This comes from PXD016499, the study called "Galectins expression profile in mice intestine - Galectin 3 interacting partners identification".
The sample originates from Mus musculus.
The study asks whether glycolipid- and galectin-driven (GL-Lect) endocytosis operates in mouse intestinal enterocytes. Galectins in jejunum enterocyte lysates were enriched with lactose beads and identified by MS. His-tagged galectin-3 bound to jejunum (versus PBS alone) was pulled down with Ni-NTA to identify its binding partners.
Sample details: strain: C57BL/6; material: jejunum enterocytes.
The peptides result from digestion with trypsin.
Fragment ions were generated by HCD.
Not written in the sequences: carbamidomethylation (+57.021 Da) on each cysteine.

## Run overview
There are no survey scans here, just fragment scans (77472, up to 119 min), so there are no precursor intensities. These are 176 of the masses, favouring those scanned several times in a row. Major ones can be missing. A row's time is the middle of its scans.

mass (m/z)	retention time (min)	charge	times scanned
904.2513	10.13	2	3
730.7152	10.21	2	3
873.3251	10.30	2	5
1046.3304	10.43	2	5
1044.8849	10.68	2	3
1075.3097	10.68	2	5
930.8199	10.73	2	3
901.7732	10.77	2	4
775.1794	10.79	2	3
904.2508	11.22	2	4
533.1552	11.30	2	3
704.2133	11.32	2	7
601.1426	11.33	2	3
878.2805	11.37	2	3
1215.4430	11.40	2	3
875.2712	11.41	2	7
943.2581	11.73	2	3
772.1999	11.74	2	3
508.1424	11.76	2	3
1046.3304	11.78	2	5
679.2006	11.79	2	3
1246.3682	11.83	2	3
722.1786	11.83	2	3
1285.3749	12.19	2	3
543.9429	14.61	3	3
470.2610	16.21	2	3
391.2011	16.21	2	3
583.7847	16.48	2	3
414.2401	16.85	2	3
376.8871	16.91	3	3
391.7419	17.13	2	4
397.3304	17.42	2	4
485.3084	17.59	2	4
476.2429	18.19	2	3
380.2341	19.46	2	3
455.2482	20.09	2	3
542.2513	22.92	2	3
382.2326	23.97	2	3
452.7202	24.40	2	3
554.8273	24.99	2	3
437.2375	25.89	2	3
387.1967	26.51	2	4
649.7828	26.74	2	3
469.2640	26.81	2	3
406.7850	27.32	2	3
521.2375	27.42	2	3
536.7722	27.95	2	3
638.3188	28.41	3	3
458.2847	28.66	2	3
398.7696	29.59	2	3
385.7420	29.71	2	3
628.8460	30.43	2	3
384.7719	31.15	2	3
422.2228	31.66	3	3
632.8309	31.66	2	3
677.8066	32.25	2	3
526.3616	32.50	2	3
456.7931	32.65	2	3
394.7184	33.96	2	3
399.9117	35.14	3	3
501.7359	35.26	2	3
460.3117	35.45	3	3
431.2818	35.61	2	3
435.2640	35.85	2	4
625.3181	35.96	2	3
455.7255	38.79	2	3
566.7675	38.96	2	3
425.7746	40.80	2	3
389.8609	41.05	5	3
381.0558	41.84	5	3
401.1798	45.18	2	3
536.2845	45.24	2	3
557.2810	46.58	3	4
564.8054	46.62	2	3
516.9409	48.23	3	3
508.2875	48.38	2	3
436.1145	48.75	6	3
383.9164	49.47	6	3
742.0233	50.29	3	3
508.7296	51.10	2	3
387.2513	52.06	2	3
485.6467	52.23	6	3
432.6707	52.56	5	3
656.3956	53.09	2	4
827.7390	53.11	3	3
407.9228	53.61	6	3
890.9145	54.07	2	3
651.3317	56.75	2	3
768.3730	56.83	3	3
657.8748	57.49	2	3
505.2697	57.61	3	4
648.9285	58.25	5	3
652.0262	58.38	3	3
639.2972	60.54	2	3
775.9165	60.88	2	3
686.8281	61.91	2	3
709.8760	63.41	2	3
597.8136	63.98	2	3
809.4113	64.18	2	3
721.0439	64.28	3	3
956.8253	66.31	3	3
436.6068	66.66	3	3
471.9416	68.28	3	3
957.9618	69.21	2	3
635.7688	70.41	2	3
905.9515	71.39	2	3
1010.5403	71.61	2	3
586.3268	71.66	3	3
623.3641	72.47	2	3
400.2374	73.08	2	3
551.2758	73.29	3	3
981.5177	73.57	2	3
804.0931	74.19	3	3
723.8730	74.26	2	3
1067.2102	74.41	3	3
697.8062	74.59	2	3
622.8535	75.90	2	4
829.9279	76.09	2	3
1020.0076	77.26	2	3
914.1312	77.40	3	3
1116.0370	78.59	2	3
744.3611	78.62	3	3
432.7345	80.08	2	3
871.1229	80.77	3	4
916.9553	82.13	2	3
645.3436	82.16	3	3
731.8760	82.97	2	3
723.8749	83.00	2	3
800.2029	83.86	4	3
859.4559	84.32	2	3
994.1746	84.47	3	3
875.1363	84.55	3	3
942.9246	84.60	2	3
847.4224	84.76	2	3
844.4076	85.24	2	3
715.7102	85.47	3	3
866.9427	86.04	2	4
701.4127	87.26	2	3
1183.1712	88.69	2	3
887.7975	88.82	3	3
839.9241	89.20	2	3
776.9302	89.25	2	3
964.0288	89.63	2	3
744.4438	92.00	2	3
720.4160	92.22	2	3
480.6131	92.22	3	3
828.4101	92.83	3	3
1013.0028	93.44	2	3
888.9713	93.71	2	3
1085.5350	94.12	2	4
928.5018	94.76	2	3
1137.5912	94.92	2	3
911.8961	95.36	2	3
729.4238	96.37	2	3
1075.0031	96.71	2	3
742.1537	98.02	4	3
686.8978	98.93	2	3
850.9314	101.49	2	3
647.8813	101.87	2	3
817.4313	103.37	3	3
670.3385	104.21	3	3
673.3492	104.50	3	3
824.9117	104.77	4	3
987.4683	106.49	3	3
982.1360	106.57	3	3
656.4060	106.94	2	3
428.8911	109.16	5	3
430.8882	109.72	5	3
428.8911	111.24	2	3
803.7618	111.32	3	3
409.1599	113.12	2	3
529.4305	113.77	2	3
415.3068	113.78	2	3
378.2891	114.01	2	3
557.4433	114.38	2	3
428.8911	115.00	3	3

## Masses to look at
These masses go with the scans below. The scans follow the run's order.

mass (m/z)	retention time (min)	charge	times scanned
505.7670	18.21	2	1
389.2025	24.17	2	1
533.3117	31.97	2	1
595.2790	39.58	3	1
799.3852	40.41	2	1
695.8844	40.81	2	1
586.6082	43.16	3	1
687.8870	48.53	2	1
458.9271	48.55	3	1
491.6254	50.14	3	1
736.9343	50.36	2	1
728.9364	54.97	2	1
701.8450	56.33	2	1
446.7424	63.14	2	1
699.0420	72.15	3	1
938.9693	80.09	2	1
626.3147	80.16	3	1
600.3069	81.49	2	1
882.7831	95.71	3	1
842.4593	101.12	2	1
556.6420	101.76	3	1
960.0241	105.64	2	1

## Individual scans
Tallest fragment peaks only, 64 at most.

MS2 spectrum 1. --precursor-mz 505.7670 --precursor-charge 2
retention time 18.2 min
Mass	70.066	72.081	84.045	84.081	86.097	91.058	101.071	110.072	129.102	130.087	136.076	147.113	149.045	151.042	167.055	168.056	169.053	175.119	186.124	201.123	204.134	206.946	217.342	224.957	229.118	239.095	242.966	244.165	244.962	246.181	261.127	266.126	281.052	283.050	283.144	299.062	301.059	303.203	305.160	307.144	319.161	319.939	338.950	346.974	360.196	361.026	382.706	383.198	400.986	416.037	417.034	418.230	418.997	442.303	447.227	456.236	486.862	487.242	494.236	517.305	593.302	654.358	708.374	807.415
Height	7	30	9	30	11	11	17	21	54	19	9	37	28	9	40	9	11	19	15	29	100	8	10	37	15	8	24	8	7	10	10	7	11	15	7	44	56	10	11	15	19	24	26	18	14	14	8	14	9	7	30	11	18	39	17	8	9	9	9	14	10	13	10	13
Putative peptide: VEQHVVDGK (prob. 99%)
What each peak is:
  72.081 immonium V
  84.045 immonium E-H2O
  84.081 immonium K-NH3
  101.071 immonium Q
  110.072 immonium H
  129.102 y(1)-H2O+
  130.087 y(1)-NH3+
  147.113 y(1)+
  186.124 y(2)-H2O+
  201.123 a(2)+
  204.134 y(2)+
  229.118 b(2)+
  319.161 y(3)+
  382.706 y(7)-H2O++
  383.198 y(7)-NH3++
  418.230 y(4)+
  447.227 y(8)-H2O++
  456.236 y(8)++
  494.236 b(4)+
  593.302 b(5)+
  654.358 y(6)+

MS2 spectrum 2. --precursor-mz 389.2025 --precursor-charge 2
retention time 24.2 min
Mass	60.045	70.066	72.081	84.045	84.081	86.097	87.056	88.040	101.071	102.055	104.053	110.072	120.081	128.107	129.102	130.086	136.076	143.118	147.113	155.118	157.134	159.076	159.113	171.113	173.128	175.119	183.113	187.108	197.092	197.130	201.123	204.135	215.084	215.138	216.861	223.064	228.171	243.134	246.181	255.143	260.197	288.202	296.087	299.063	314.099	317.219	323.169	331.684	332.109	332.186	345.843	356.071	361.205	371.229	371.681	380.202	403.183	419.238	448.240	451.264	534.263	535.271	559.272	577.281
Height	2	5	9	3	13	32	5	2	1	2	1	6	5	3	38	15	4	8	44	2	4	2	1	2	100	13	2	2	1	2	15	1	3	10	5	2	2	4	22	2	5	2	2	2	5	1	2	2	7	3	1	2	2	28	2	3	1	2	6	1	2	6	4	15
Putative peptide: SLESDVK (prob. 99%)
What each peak is:
  60.045 a(1)+
  72.081 immonium V
  84.045 immonium E-H2O
  84.081 immonium K-NH3
  86.097 immonium L/I
  88.040 immonium D
  102.055 immonium E
  129.102 y(1)-H2O+
  130.086 y(1)-NH3+
  147.113 y(1)+
  173.128 a(2)+
  183.113 b(2)-H2O+
  201.123 b(2)+
  215.138 internal LE-CO
  228.171 y(2)-H2O+
  243.134 internal LE
  246.181 y(2)+
  314.099 internal ESD-H2O
  332.109 internal ESD
  361.205 y(3)+
  380.202 prec-H2O++
  448.240 y(4)+
  559.272 y(5)-H2O+
  577.281 y(5)+

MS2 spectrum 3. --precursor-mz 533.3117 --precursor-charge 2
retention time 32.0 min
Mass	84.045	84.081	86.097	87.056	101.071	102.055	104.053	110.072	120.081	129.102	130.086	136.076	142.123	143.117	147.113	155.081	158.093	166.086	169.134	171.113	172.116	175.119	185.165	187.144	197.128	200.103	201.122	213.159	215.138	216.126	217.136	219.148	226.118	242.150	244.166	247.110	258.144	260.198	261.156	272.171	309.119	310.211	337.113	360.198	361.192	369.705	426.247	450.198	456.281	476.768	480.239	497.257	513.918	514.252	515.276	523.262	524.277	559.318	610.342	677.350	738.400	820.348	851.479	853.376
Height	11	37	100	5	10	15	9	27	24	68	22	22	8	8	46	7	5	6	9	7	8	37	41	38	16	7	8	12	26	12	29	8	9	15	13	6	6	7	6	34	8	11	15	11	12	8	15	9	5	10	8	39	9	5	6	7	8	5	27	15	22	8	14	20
Putative peptide: LTLQIHNAR (prob. 99%)
What each peak is:
  84.045 immonium Q-NH3
  86.097 immonium L/I
  87.056 immonium N
  101.071 immonium Q
  110.072 immonium H
  158.093 y(1)-NH3+
  175.119 y(1)+
  187.144 a(2)+
  197.128 b(2)-H2O+
  215.138 b(2)+
  310.211 b(3)-H2O+
  360.198 y(3)+
  361.192 y(6)-NH3++
  369.705 y(6)++
  426.247 y(7)++
  456.281 b(4)+
  476.768 y(8)++
  497.257 y(4)+
  610.342 y(5)+
  738.400 y(6)+
  851.479 y(7)+

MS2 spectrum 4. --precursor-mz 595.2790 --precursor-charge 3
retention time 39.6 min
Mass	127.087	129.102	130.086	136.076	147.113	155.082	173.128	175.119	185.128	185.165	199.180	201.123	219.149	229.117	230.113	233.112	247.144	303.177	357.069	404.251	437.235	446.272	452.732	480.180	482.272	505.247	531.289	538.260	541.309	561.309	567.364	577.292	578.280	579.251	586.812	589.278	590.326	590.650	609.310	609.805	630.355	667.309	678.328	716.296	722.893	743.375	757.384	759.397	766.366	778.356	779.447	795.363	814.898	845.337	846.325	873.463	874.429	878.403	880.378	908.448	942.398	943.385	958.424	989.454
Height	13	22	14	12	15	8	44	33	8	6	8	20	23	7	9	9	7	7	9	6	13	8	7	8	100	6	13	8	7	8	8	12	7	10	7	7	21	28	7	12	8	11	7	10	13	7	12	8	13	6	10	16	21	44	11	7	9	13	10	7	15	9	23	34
Putative peptide: [+42.0106]-GQDHVVSDFSEHGSLK (prob. 30%); alternatively something unlisted (prob. 70%)
What each peak is:
  129.102 y(1)-H2O+
  130.086 y(1)-NH3+
  147.113 y(1)+
  404.251 y(4)+
  452.732 y(8)++
  480.180 b(4)+
  541.309 y(5)+
  579.251 b(5)+
  589.278 prec-H2O+++
  757.384 y(7)+
  880.378 b(8)+

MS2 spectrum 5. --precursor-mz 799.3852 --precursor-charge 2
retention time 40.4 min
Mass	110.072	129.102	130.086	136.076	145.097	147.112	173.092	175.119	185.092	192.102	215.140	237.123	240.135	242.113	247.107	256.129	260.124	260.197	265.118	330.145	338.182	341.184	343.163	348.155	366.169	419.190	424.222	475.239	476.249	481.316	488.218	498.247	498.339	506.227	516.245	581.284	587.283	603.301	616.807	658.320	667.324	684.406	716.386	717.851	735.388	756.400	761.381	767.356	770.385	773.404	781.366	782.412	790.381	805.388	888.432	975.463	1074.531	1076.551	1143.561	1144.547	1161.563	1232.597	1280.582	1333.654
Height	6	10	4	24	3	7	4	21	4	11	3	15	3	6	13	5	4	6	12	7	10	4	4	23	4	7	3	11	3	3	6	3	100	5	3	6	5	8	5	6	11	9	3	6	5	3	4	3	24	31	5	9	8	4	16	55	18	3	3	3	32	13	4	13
Putative peptide: YTTASVSDGLQHYR (prob. 99%)
What each peak is:
  110.072 immonium H
  136.076 immonium Y
  145.097 internal TA-CO
  173.092 internal TA
  175.119 y(1)+
  237.123 a(2)+
  242.113 internal TAS-H2O
  247.107 b(2)-H2O+
  260.124 internal TAS
  265.118 b(2)+
  338.182 y(2)+
  348.155 b(3)-H2O+
  366.169 b(3)+
  419.190 b(4)-H2O+
  475.239 y(3)+
  506.227 b(5)-H2O+
  581.284 y(10)++
  603.301 y(4)+
  616.807 y(11)++
  658.320 y(12)-H2O++
  667.324 y(12)++
  716.386 y(5)+
  717.851 y(13)++
  773.404 y(6)+
  790.381 prec-H2O++
  888.432 y(7)+
  975.463 y(8)+
  1074.531 y(9)+
  1143.561 y(10)-H2O+
  1144.547 y(10)-NH3+
  1161.563 y(10)+
  1232.597 y(11)+
  1333.654 y(12)+

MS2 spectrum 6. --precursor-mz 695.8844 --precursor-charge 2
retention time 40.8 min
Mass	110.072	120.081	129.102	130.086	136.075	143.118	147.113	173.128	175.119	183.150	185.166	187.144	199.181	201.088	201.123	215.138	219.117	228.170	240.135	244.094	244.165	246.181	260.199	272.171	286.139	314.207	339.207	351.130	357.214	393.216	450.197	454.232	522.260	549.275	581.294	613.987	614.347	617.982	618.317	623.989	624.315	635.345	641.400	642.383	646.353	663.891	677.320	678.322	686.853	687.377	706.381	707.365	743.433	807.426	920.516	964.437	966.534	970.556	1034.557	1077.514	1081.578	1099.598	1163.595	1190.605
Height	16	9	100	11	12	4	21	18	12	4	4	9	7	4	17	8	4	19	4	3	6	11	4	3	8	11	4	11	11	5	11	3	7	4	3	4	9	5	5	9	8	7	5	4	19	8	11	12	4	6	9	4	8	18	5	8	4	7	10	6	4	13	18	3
Putative peptide: VKENLTALEM[+15.9949]VK (prob. 99%)
What each peak is:
  129.102 y(1)-H2O+
  130.086 y(1)-NH3+
  147.113 y(1)+
  228.170 b(2)+
  246.181 y(2)+
  339.207 b(3)-H2O+
  357.214 b(3)+
  393.216 y(3)+
  454.232 b(4)-NH3+
  522.260 y(4)+
  614.347 y(11)-CH4SO++
  618.317 y(5)-NH3+
  635.345 y(5)+
  642.383 y(6)-CH4SO+
  646.353 y(11)++
  687.377 prec-NH3++
  706.381 y(6)+
  743.433 y(7)-CH4SO+
  807.426 y(7)+
  920.516 y(8)+
  970.556 y(9)-CH4SO+
  1034.557 y(9)+
  1099.598 y(10)-CH4SO+
  1163.595 y(10)+

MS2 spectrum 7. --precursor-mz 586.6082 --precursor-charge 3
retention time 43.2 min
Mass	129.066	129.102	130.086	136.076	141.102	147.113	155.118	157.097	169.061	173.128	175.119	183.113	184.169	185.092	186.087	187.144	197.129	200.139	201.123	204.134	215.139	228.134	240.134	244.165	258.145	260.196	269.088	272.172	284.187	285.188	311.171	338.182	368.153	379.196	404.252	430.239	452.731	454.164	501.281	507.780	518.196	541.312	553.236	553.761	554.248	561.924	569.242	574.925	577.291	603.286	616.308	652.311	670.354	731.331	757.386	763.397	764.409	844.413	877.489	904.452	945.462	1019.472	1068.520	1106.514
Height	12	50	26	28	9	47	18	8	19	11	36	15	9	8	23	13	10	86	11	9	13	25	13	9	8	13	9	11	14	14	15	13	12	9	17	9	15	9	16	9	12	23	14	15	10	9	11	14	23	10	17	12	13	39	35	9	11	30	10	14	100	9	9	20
Putative peptide: GQDH[+15.9949]VVSDFSEHGSLK (prob. 75%); alternatively something unlisted (prob. 25%)
What each peak is:
  129.102 y(1)-H2O+
  130.086 y(1)-NH3+
  147.113 y(1)+
  169.061 b(2)-NH3+
  186.087 b(2)+
  240.134 internal GSL-H2O
  258.145 internal GSL
  260.196 y(2)+
  379.196 y(7)++
  404.252 y(4)+
  452.731 y(8)++
  454.164 b(4)+
  541.312 y(5)+
  553.236 b(5)+
  553.761 y(10)++
  603.286 y(11)++
  652.311 b(6)+
  670.354 y(6)+
  757.386 y(7)+
  904.452 y(8)+
  1019.472 y(9)+
  1106.514 y(10)+

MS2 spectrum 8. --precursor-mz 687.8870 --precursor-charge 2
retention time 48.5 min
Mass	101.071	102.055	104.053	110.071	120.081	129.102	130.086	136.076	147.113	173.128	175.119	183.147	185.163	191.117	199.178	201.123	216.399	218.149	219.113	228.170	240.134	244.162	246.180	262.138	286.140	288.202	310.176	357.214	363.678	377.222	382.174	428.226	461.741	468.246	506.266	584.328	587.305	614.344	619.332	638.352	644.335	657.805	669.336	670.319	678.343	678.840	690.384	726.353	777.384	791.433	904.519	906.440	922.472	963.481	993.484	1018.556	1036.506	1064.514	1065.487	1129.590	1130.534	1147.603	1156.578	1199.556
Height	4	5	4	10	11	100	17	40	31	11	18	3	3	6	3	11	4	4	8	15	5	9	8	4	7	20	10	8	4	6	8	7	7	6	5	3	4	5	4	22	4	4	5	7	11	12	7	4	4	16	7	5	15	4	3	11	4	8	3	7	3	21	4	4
Against scan 6, this peptide measures about 15.99 Da lighter. Recurring here: scan 6's b(2)+, b(3)+, y(1)+ and y(2)+. Moved by the same mass: scan 6's y(3)+ to 377.222, y(4)+ to 506.266, y(6)+ to 690.384, y(7)+ to 791.433, y(8)+ to 904.519.
Putative peptide: VKENLTALEMVK (prob. 99%)
What each peak is:
  102.055 immonium E
  104.053 immonium M
  129.102 y(1)-H2O+
  130.086 y(1)-NH3+
  147.113 y(1)+
  228.170 b(2)+
  246.180 y(2)+
  357.214 b(3)+
  377.222 y(3)+
  506.266 y(4)+
  638.352 y(11)++
  690.384 y(6)+
  791.433 y(7)+
  904.519 y(8)+
  1018.556 y(9)+
  1129.590 b(10)+
  1147.603 y(10)+

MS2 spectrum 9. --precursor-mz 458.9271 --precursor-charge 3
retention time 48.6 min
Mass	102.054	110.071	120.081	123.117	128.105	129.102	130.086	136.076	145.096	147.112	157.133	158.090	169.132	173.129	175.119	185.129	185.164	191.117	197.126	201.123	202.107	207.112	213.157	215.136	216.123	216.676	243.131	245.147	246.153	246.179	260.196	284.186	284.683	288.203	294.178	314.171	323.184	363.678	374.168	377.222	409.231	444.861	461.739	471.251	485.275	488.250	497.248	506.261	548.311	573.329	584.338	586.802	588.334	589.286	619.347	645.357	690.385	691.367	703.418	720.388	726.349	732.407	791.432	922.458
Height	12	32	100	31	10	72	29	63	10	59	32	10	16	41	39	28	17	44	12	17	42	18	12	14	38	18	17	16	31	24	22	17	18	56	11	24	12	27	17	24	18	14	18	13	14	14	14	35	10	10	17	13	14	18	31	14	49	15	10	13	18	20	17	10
Same neutral mass as scan 8, at another charge and at about the same time. Shared peaks include scan 8's y(1)+, y(2)+, y(3)+, y(4)+, y(6)+ and y(7)+.
Putative peptide: VKENLTALEMVK (prob. 99%)
What each peak is:
  102.054 immonium E
  129.102 y(1)-H2O+
  130.086 y(1)-NH3+
  147.112 y(1)+
  246.179 y(2)+
  314.171 internal ALE
  377.222 y(3)+
  471.251 b(4)+
  488.250 y(4)-H2O+
  506.261 y(4)+
  584.338 b(5)+
  619.347 y(5)+
  690.385 y(6)+
  791.432 y(7)+

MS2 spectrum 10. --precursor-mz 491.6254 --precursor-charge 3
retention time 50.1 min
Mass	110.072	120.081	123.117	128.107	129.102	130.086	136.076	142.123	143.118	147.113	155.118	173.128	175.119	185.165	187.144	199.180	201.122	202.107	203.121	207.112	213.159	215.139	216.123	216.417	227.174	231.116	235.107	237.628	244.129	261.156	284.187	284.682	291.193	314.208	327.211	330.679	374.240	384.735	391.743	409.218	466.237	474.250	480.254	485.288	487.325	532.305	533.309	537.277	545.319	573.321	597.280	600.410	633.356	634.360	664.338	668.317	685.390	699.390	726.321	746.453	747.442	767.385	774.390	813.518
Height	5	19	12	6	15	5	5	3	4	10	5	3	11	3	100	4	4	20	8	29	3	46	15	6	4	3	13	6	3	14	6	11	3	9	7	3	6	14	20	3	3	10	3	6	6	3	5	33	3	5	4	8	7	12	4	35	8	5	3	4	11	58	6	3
Putative peptide: RAVM[+15.9949]VSNVLLINK (prob. 90%)
What each peak is:
  129.102 y(1)-H2O+
  130.086 y(1)-NH3+
  147.113 y(1)+
  237.628 b(4)++
  244.129 y(2)-NH3+
  261.156 y(2)+
  327.211 b(3)+
  330.679 b(6)++
  374.240 y(3)+
  474.250 b(4)+
  487.325 y(4)+
  545.319 a(5)+
  573.321 b(5)+
  600.410 y(5)+
  774.390 b(7)+
  813.518 y(7)+

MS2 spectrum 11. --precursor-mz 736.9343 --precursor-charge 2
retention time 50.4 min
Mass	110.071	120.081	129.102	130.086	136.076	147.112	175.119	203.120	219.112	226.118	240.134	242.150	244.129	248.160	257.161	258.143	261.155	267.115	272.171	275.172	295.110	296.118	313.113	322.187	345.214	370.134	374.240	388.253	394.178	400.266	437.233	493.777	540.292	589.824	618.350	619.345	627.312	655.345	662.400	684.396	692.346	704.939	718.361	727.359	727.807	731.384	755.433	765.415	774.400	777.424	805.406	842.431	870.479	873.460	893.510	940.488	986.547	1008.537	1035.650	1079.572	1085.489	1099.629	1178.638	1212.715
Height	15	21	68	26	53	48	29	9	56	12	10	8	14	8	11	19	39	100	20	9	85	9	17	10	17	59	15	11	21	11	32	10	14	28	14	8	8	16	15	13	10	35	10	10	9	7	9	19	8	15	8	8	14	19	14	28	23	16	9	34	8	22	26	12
The same neutral mass as scan 10, in a different charge state and at about the same time. The peaks in common include scan 10's b(7)+, y(1)+, y(2)+ and y(3)+.
Putative peptide: RAVM[+15.9949]VSNVLLINK (prob. 99%)
What each peak is:
  129.102 y(1)-H2O+
  130.086 y(1)-NH3+
  147.112 y(1)+
  244.129 y(2)-NH3+
  261.155 y(2)+
  374.240 y(3)+
  437.233 b(8)++
  493.777 b(9)++
  704.939 prec-CH4SO++
  774.400 b(7)+
  873.460 b(8)+
  986.547 b(9)+
  1099.629 b(10)+
  1212.715 b(11)+

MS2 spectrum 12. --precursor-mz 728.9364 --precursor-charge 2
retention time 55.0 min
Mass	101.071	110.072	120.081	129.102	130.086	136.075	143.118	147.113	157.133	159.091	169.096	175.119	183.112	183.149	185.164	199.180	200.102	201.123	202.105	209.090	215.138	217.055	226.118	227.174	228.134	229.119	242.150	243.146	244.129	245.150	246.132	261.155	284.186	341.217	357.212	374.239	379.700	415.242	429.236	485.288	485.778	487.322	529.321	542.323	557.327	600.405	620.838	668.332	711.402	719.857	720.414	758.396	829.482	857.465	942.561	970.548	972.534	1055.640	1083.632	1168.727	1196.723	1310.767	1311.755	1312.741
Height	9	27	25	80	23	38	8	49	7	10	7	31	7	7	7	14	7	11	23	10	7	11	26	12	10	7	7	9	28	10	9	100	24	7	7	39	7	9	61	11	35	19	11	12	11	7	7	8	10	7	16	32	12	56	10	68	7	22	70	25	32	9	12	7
Compared with scan 11, this peptide measures about 16.00 Da lighter. Shared peaks include that scan's y(1)+, y(2)+ and y(3)+. Shifted by that mass, divided by the ion's charge: scan 11's b(7)+ to 758.396, b(8)+ to 857.465, b(8)++ to 429.236, b(9)+ to 970.548, b(9)++ to 485.778.
Putative peptide: RAVMVSNVLLINK (prob. 99%)
What each peak is:
  129.102 y(1)-H2O+
  130.086 y(1)-NH3+
  147.113 y(1)+
  199.180 internal LL-CO
  227.174 internal LL
  228.134 internal IN
  243.146 y(2)-H2O+
  244.129 y(2)-NH3+
  261.155 y(2)+
  341.217 internal LIN
  357.212 y(3)-NH3+
  374.239 y(3)+
  379.700 b(7)++
  429.236 b(8)++
  485.778 b(9)++
  487.322 y(4)+
  542.323 b(10)++
  557.327 b(5)+
  600.405 y(5)+
  758.396 b(7)+
  857.465 b(8)+
  970.548 b(9)+
  1055.640 a(10)+
  1083.632 b(10)+
  1168.727 a(11)+
  1196.723 b(11)+
  1310.767 b(12)+

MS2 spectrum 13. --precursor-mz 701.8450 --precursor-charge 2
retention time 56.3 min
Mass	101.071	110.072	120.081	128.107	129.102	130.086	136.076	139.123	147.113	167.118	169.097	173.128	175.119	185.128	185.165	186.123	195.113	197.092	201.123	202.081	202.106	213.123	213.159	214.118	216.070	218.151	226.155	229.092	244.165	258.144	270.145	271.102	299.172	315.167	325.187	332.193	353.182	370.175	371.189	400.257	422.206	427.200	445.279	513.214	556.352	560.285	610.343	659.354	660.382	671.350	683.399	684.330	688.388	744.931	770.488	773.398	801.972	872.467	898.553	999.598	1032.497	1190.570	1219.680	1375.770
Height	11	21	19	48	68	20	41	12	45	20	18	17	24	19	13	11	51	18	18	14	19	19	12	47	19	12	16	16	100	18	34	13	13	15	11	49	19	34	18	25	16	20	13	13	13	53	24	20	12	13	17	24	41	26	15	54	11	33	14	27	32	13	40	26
Putative peptide: [+42.0106]-LGGTCVNVGCVPK (prob. 85%); alternatively something unlisted (prob. 15%)
What each peak is:
  128.107 a(1)+
  129.102 y(1)-H2O+
  130.086 y(1)-NH3+
  147.113 y(1)+
  185.128 a(2)+
  195.113 b(2)-H2O+
  213.123 b(2)+
  226.155 y(2)-H2O+
  244.165 y(2)+
  270.145 b(3)+
  353.182 b(4)-H2O+
  371.189 b(4)+
  513.214 b(5)-H2O+
  560.285 y(5)+
  659.354 y(6)+
  773.398 y(7)+
  872.467 y(8)+
  1032.497 y(9)+
  1190.570 y(11)+

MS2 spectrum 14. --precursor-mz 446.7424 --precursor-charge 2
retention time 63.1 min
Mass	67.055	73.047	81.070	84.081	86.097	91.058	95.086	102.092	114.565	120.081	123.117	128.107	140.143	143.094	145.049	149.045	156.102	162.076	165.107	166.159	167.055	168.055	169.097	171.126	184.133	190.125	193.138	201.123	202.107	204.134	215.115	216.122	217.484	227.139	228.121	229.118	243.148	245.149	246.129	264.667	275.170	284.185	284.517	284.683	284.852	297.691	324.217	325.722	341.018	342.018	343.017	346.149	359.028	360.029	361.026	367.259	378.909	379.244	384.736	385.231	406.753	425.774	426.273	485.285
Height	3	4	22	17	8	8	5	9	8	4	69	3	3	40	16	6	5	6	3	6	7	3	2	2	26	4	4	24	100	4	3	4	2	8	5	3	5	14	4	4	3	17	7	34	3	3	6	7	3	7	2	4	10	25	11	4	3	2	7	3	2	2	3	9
Putative peptide: DIELFAGK (prob. 90%)
What each peak is:
  84.081 immonium K-NH3
  86.097 immonium L/I
  120.081 immonium F
  201.123 a(2)+
  204.134 y(2)+
  229.118 b(2)+
  275.170 y(3)+

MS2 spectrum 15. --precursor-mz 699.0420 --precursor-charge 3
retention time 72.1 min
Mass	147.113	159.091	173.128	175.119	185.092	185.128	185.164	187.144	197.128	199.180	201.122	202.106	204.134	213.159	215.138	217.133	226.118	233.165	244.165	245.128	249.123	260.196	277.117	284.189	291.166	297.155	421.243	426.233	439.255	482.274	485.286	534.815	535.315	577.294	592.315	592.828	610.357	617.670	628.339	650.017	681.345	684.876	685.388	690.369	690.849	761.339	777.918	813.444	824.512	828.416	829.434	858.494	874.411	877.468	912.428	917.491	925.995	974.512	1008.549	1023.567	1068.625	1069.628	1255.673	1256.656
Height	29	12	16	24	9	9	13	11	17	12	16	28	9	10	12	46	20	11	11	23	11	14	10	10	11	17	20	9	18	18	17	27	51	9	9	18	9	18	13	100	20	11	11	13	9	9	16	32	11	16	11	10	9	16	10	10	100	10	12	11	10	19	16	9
Putative peptide: FPPQAWLSALRPSGPAQSGK (prob. 99%)
What each peak is:
  147.113 y(1)+
  159.091 immonium W
  204.134 y(2)+
  217.133 a(2)+
  226.118 internal GPA
  245.128 b(2)+
  291.166 y(3)+
  297.155 internal PQA
  628.339 y(13)++
  650.017 y(19)+++
  684.876 y(14)++
  777.918 y(15)++
  813.444 y(16)++
  828.416 y(9)+
  877.468 y(17)++
  925.995 y(18)++
  974.512 y(19)++
  1255.673 y(13)+

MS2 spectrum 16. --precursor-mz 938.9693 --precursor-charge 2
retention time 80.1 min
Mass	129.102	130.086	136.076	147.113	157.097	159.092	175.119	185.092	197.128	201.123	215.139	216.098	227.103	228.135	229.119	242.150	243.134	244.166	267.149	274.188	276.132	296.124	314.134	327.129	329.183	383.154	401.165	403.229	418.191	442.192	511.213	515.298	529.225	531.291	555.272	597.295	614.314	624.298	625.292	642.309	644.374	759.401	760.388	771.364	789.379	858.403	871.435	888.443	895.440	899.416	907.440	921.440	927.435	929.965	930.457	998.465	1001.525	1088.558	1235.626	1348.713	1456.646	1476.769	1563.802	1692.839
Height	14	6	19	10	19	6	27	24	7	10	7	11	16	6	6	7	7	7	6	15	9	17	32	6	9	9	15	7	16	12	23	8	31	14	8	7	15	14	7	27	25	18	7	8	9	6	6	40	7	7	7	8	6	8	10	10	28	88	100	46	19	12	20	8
Putative peptide: SPESQLFSIEDIQEVR (prob. 99%)
What each peak is:
  157.097 a(2)+
  175.119 y(1)+
  185.092 b(2)+
  201.123 internal SI
  215.139 internal IE-CO
  216.098 internal SQ
  227.103 internal PE
  229.119 internal DI
  242.150 internal QL
  243.134 internal IE
  274.188 y(2)+
  296.124 b(3)-H2O+
  314.134 b(3)+
  329.183 internal SQL
  383.154 b(4)-H2O+
  401.165 b(4)+
  403.229 y(3)+
  442.192 internal PESQ
  511.213 b(5)-H2O+
  529.225 b(5)+
  531.291 y(4)+
  614.314 a(6)+
  624.298 b(6)-H2O+
  642.309 b(6)+
  644.374 y(5)+
  759.401 y(6)+
  771.364 b(7)-H2O+
  789.379 b(7)+
  858.403 b(8)-H2O+
  888.443 y(7)+
  929.965 prec-H2O++
  930.457 prec-NH3++
  1001.525 y(8)+
  1088.558 y(9)+
  1235.626 y(10)+
  1348.713 y(11)+
  1476.769 y(12)+
  1563.802 y(13)+
  1692.839 y(14)+

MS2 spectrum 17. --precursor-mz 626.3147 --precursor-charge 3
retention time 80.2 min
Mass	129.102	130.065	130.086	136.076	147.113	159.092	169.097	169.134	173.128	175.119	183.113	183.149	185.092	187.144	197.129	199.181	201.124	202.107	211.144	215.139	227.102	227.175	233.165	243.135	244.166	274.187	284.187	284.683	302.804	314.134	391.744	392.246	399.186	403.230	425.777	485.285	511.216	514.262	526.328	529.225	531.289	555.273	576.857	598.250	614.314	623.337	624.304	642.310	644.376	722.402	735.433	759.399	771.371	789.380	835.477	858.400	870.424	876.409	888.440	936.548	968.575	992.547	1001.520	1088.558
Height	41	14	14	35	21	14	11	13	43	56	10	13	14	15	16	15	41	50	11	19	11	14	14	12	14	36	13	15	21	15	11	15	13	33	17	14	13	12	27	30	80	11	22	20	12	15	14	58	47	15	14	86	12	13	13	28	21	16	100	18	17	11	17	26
The same neutral mass as scan 16, at another charge and at about the same time. Recurring here: scan 16's y(2)+, y(3)+, y(4)+, y(5)+, y(6)+, y(7)+, y(8)+ and y(9)+.
Putative peptide: SPESQLFSIEDIQEVR (prob. 99%)
What each peak is:
  173.128 internal SI-CO
  175.119 y(1)+
  183.113 internal SI-H2O
  185.092 b(2)+
  201.124 internal SI
  215.139 internal IE-CO
  227.102 internal PE
  243.135 internal IE
  274.187 y(2)+
  314.134 b(3)+
  403.230 y(3)+
  511.216 b(5)-H2O+
  514.262 y(4)-NH3+
  529.225 b(5)+
  531.289 y(4)+
  555.273 internal PESQL
  614.314 a(6)+
  624.304 b(6)-H2O+
  642.310 b(6)+
  644.376 y(5)+
  759.399 y(6)+
  771.371 b(7)-H2O+
  789.380 b(7)+
  858.400 b(8)-H2O+
  870.424 y(7)-H2O+
  876.409 b(8)+
  888.440 y(7)+
  1001.520 y(8)+
  1088.558 y(9)+

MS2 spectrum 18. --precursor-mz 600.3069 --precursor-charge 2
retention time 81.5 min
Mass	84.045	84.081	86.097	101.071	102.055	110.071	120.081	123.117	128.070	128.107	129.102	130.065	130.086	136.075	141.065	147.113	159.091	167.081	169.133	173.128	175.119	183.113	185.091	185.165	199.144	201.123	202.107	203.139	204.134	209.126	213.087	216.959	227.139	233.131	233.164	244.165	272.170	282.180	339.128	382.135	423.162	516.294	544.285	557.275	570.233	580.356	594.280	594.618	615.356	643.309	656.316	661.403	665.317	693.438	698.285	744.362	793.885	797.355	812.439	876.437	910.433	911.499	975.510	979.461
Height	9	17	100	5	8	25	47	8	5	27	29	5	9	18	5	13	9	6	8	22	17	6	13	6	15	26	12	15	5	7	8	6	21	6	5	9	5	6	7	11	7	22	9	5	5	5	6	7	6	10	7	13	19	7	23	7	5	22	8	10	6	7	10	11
Putative peptide: [+42.0106]-ENHFQVLSLA (prob. 70%); alternatively something unlisted (prob. 30%)
What each peak is:
  84.045 immonium E-H2O
  86.097 immonium L/I
  101.071 immonium Q
  102.055 immonium E
  110.071 immonium H
  120.081 immonium F
  203.139 y(2)+
  423.162 b(3)+
  570.233 b(4)+
  698.285 b(5)+
  797.355 b(6)+
  910.433 b(7)+
  979.461 b(8)-H2O+

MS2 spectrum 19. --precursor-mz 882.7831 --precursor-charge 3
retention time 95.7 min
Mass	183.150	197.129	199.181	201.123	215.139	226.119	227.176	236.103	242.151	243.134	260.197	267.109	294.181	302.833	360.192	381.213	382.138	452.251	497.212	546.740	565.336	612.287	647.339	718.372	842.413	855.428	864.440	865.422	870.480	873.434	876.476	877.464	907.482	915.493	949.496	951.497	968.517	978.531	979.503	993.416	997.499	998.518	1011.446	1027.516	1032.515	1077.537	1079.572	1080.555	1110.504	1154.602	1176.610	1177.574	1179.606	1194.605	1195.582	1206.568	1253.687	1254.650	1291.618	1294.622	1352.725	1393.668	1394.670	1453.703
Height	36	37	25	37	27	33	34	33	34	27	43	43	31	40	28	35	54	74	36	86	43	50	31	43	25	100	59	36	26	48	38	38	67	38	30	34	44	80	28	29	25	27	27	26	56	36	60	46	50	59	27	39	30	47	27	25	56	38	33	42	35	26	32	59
Putative peptide: HEDPSAWSTVLAVVWLHANGTDLK (prob. 99%)
What each peak is:
  260.197 y(2)+
  267.109 b(2)+
  382.138 b(3)+
  497.212 b(9)-H2O++
  546.740 b(10)-H2O++
  612.287 b(11)++
  647.339 y(6)+
  718.372 y(7)+
  855.428 y(8)+
  951.497 y(9)-NH3+
  968.517 y(9)+
  993.416 b(9)-H2O+
  1077.537 b(20)-NH3++
  1110.504 b(10)+
  1154.602 y(10)+
  1253.687 y(11)+
  1294.622 b(12)+
  1352.725 y(12)+
  1393.668 b(13)+
  1394.670 b(13)+ isotope

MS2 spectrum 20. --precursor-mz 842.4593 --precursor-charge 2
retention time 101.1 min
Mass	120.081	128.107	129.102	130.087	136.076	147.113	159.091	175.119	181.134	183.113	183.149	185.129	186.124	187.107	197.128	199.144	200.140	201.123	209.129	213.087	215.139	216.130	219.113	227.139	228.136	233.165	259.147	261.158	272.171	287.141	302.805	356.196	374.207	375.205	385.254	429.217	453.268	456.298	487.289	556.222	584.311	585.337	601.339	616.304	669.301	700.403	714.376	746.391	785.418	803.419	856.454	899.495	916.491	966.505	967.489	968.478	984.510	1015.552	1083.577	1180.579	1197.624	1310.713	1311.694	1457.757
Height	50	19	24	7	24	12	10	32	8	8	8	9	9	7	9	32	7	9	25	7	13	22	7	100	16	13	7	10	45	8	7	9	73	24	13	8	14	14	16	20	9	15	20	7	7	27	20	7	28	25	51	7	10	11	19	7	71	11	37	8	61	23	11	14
Putative peptide: [+42.0106]-LAFLNVQAAEEALPR (prob. 70%); alternatively something unlisted (prob. 30%)
What each peak is:
  120.081 immonium F
  128.107 a(1)+
  175.119 y(1)+
  185.129 internal AL
  199.144 a(2)+
  200.140 internal LN-CO
  209.129 b(2)-H2O+
  219.113 internal AF
  227.139 b(2)+
  228.136 internal LN
  233.165 internal FL-CO
  261.158 internal FL
  272.171 y(2)+
  356.196 b(3)-H2O+
  374.207 b(3)+
  375.205 internal FLN
  385.254 y(3)+
  456.298 y(4)+
  487.289 b(4)+
  584.311 b(5)-NH3+
  585.337 y(5)+
  601.339 b(5)+
  700.403 b(6)+
  714.376 y(6)+
  785.418 y(7)+
  856.454 y(8)+
  899.495 b(8)+
  966.505 y(9)-H2O+
  967.489 y(9)-NH3+
  984.510 y(9)+
  1083.577 y(10)+
  1180.579 y(11)-NH3+
  1197.624 y(11)+
  1310.713 y(12)+
  1457.757 y(13)+

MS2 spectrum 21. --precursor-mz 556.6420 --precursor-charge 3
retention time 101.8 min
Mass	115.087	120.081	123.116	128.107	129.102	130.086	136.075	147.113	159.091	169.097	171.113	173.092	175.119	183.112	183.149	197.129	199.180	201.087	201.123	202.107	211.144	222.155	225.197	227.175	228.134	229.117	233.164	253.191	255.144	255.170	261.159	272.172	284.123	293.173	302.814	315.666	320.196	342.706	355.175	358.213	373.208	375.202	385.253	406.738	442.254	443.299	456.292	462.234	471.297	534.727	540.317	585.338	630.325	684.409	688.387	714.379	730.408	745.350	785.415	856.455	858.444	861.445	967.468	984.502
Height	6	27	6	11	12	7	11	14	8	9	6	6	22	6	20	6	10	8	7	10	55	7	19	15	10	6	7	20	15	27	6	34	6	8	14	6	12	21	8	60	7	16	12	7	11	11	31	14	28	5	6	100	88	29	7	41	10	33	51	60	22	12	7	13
Putative peptide: [+26.0157]-LAFLNVQAAEEALPR (prob. 80%); alternatively something unlisted (prob. 20%)
What each peak is:
  120.081 immonium F
  173.092 internal AE-CO
  175.119 y(1)+
  183.149 a(2)+
  201.087 internal AE
  211.144 b(2)+
  228.134 internal LN
  233.164 internal FL-CO
  255.144 y(2)-NH3+
  261.159 internal FL
  272.172 y(2)+
  293.173 y(5)++
  358.213 b(3)+
  375.202 internal FLN
  385.253 y(3)+
  443.299 a(4)+
  456.292 y(4)+
  471.297 b(4)+
  585.338 b(5)+
  684.409 b(6)+
  714.379 y(6)+
  785.415 y(7)+
  856.455 y(8)+
  984.502 y(9)+

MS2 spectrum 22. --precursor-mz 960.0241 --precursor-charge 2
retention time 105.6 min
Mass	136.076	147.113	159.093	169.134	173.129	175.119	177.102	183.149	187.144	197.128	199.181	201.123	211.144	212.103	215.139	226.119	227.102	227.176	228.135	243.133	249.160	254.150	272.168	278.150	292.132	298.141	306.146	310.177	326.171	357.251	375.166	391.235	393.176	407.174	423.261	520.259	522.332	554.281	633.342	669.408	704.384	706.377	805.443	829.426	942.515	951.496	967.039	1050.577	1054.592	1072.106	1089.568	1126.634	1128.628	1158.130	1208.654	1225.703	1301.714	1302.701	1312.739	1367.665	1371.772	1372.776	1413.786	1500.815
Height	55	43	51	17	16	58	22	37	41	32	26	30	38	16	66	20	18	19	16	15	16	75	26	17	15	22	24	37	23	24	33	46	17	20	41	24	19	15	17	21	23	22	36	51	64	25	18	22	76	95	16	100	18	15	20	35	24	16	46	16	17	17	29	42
Putative peptide: ITGFSTSVALLCFVLYK (prob. 99%)
What each peak is:
  136.076 immonium Y
  147.113 y(1)+
  187.144 a(2)+
  197.128 b(2)-H2O+
  199.181 internal LL-CO
  215.139 b(2)+
  227.176 internal LL
  254.150 b(3)-H2O+
  292.132 internal GFS
  306.146 internal TGF
  310.177 y(2)+
  393.176 internal TGFS
  407.174 internal CFV
  423.261 y(3)+
  520.259 internal LCFV
  522.332 y(4)+
  829.426 y(6)+
  942.515 y(7)+
  1126.634 y(9)+
  1225.703 y(10)+
  1312.739 y(11)+
  1413.786 y(12)+
  1500.815 y(13)+

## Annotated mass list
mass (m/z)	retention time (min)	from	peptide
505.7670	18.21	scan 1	VEQHVVDGK
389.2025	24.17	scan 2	SLESDVK
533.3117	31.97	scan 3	LTLQIHNAR
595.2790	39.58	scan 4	[+42.0106]-GQDHVVSDFSEHGSLK (only a guess)
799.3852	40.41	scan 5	YTTASVSDGLQHYR
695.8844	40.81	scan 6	VKENLTALEM[+15.9949]VK
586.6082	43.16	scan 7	GQDH[+15.9949]VVSDFSEHGSLK (uncertain)
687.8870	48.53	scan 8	VKENLTALEMVK
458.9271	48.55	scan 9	VKENLTALEMVK
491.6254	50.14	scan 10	RAVM[+15.9949]VSNVLLINK
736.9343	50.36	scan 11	RAVM[+15.9949]VSNVLLINK
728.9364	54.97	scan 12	RAVMVSNVLLINK
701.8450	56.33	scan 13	[+42.0106]-LGGTCVNVGCVPK
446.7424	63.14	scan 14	DIELFAGK
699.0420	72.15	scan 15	FPPQAWLSALRPSGPAQSGK
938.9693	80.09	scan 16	SPESQLFSIEDIQEVR
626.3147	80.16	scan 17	SPESQLFSIEDIQEVR
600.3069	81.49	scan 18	[+42.0106]-ENHFQVLSLA (uncertain)
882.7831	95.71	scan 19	HEDPSAWSTVLAVVWLHANGTDLK
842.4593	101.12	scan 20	[+42.0106]-LAFLNVQAAEEALPR (uncertain)
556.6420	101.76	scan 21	[+26.0157]-LAFLNVQAAEEALPR (uncertain)
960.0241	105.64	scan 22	ITGFSTSVALLCFVLYK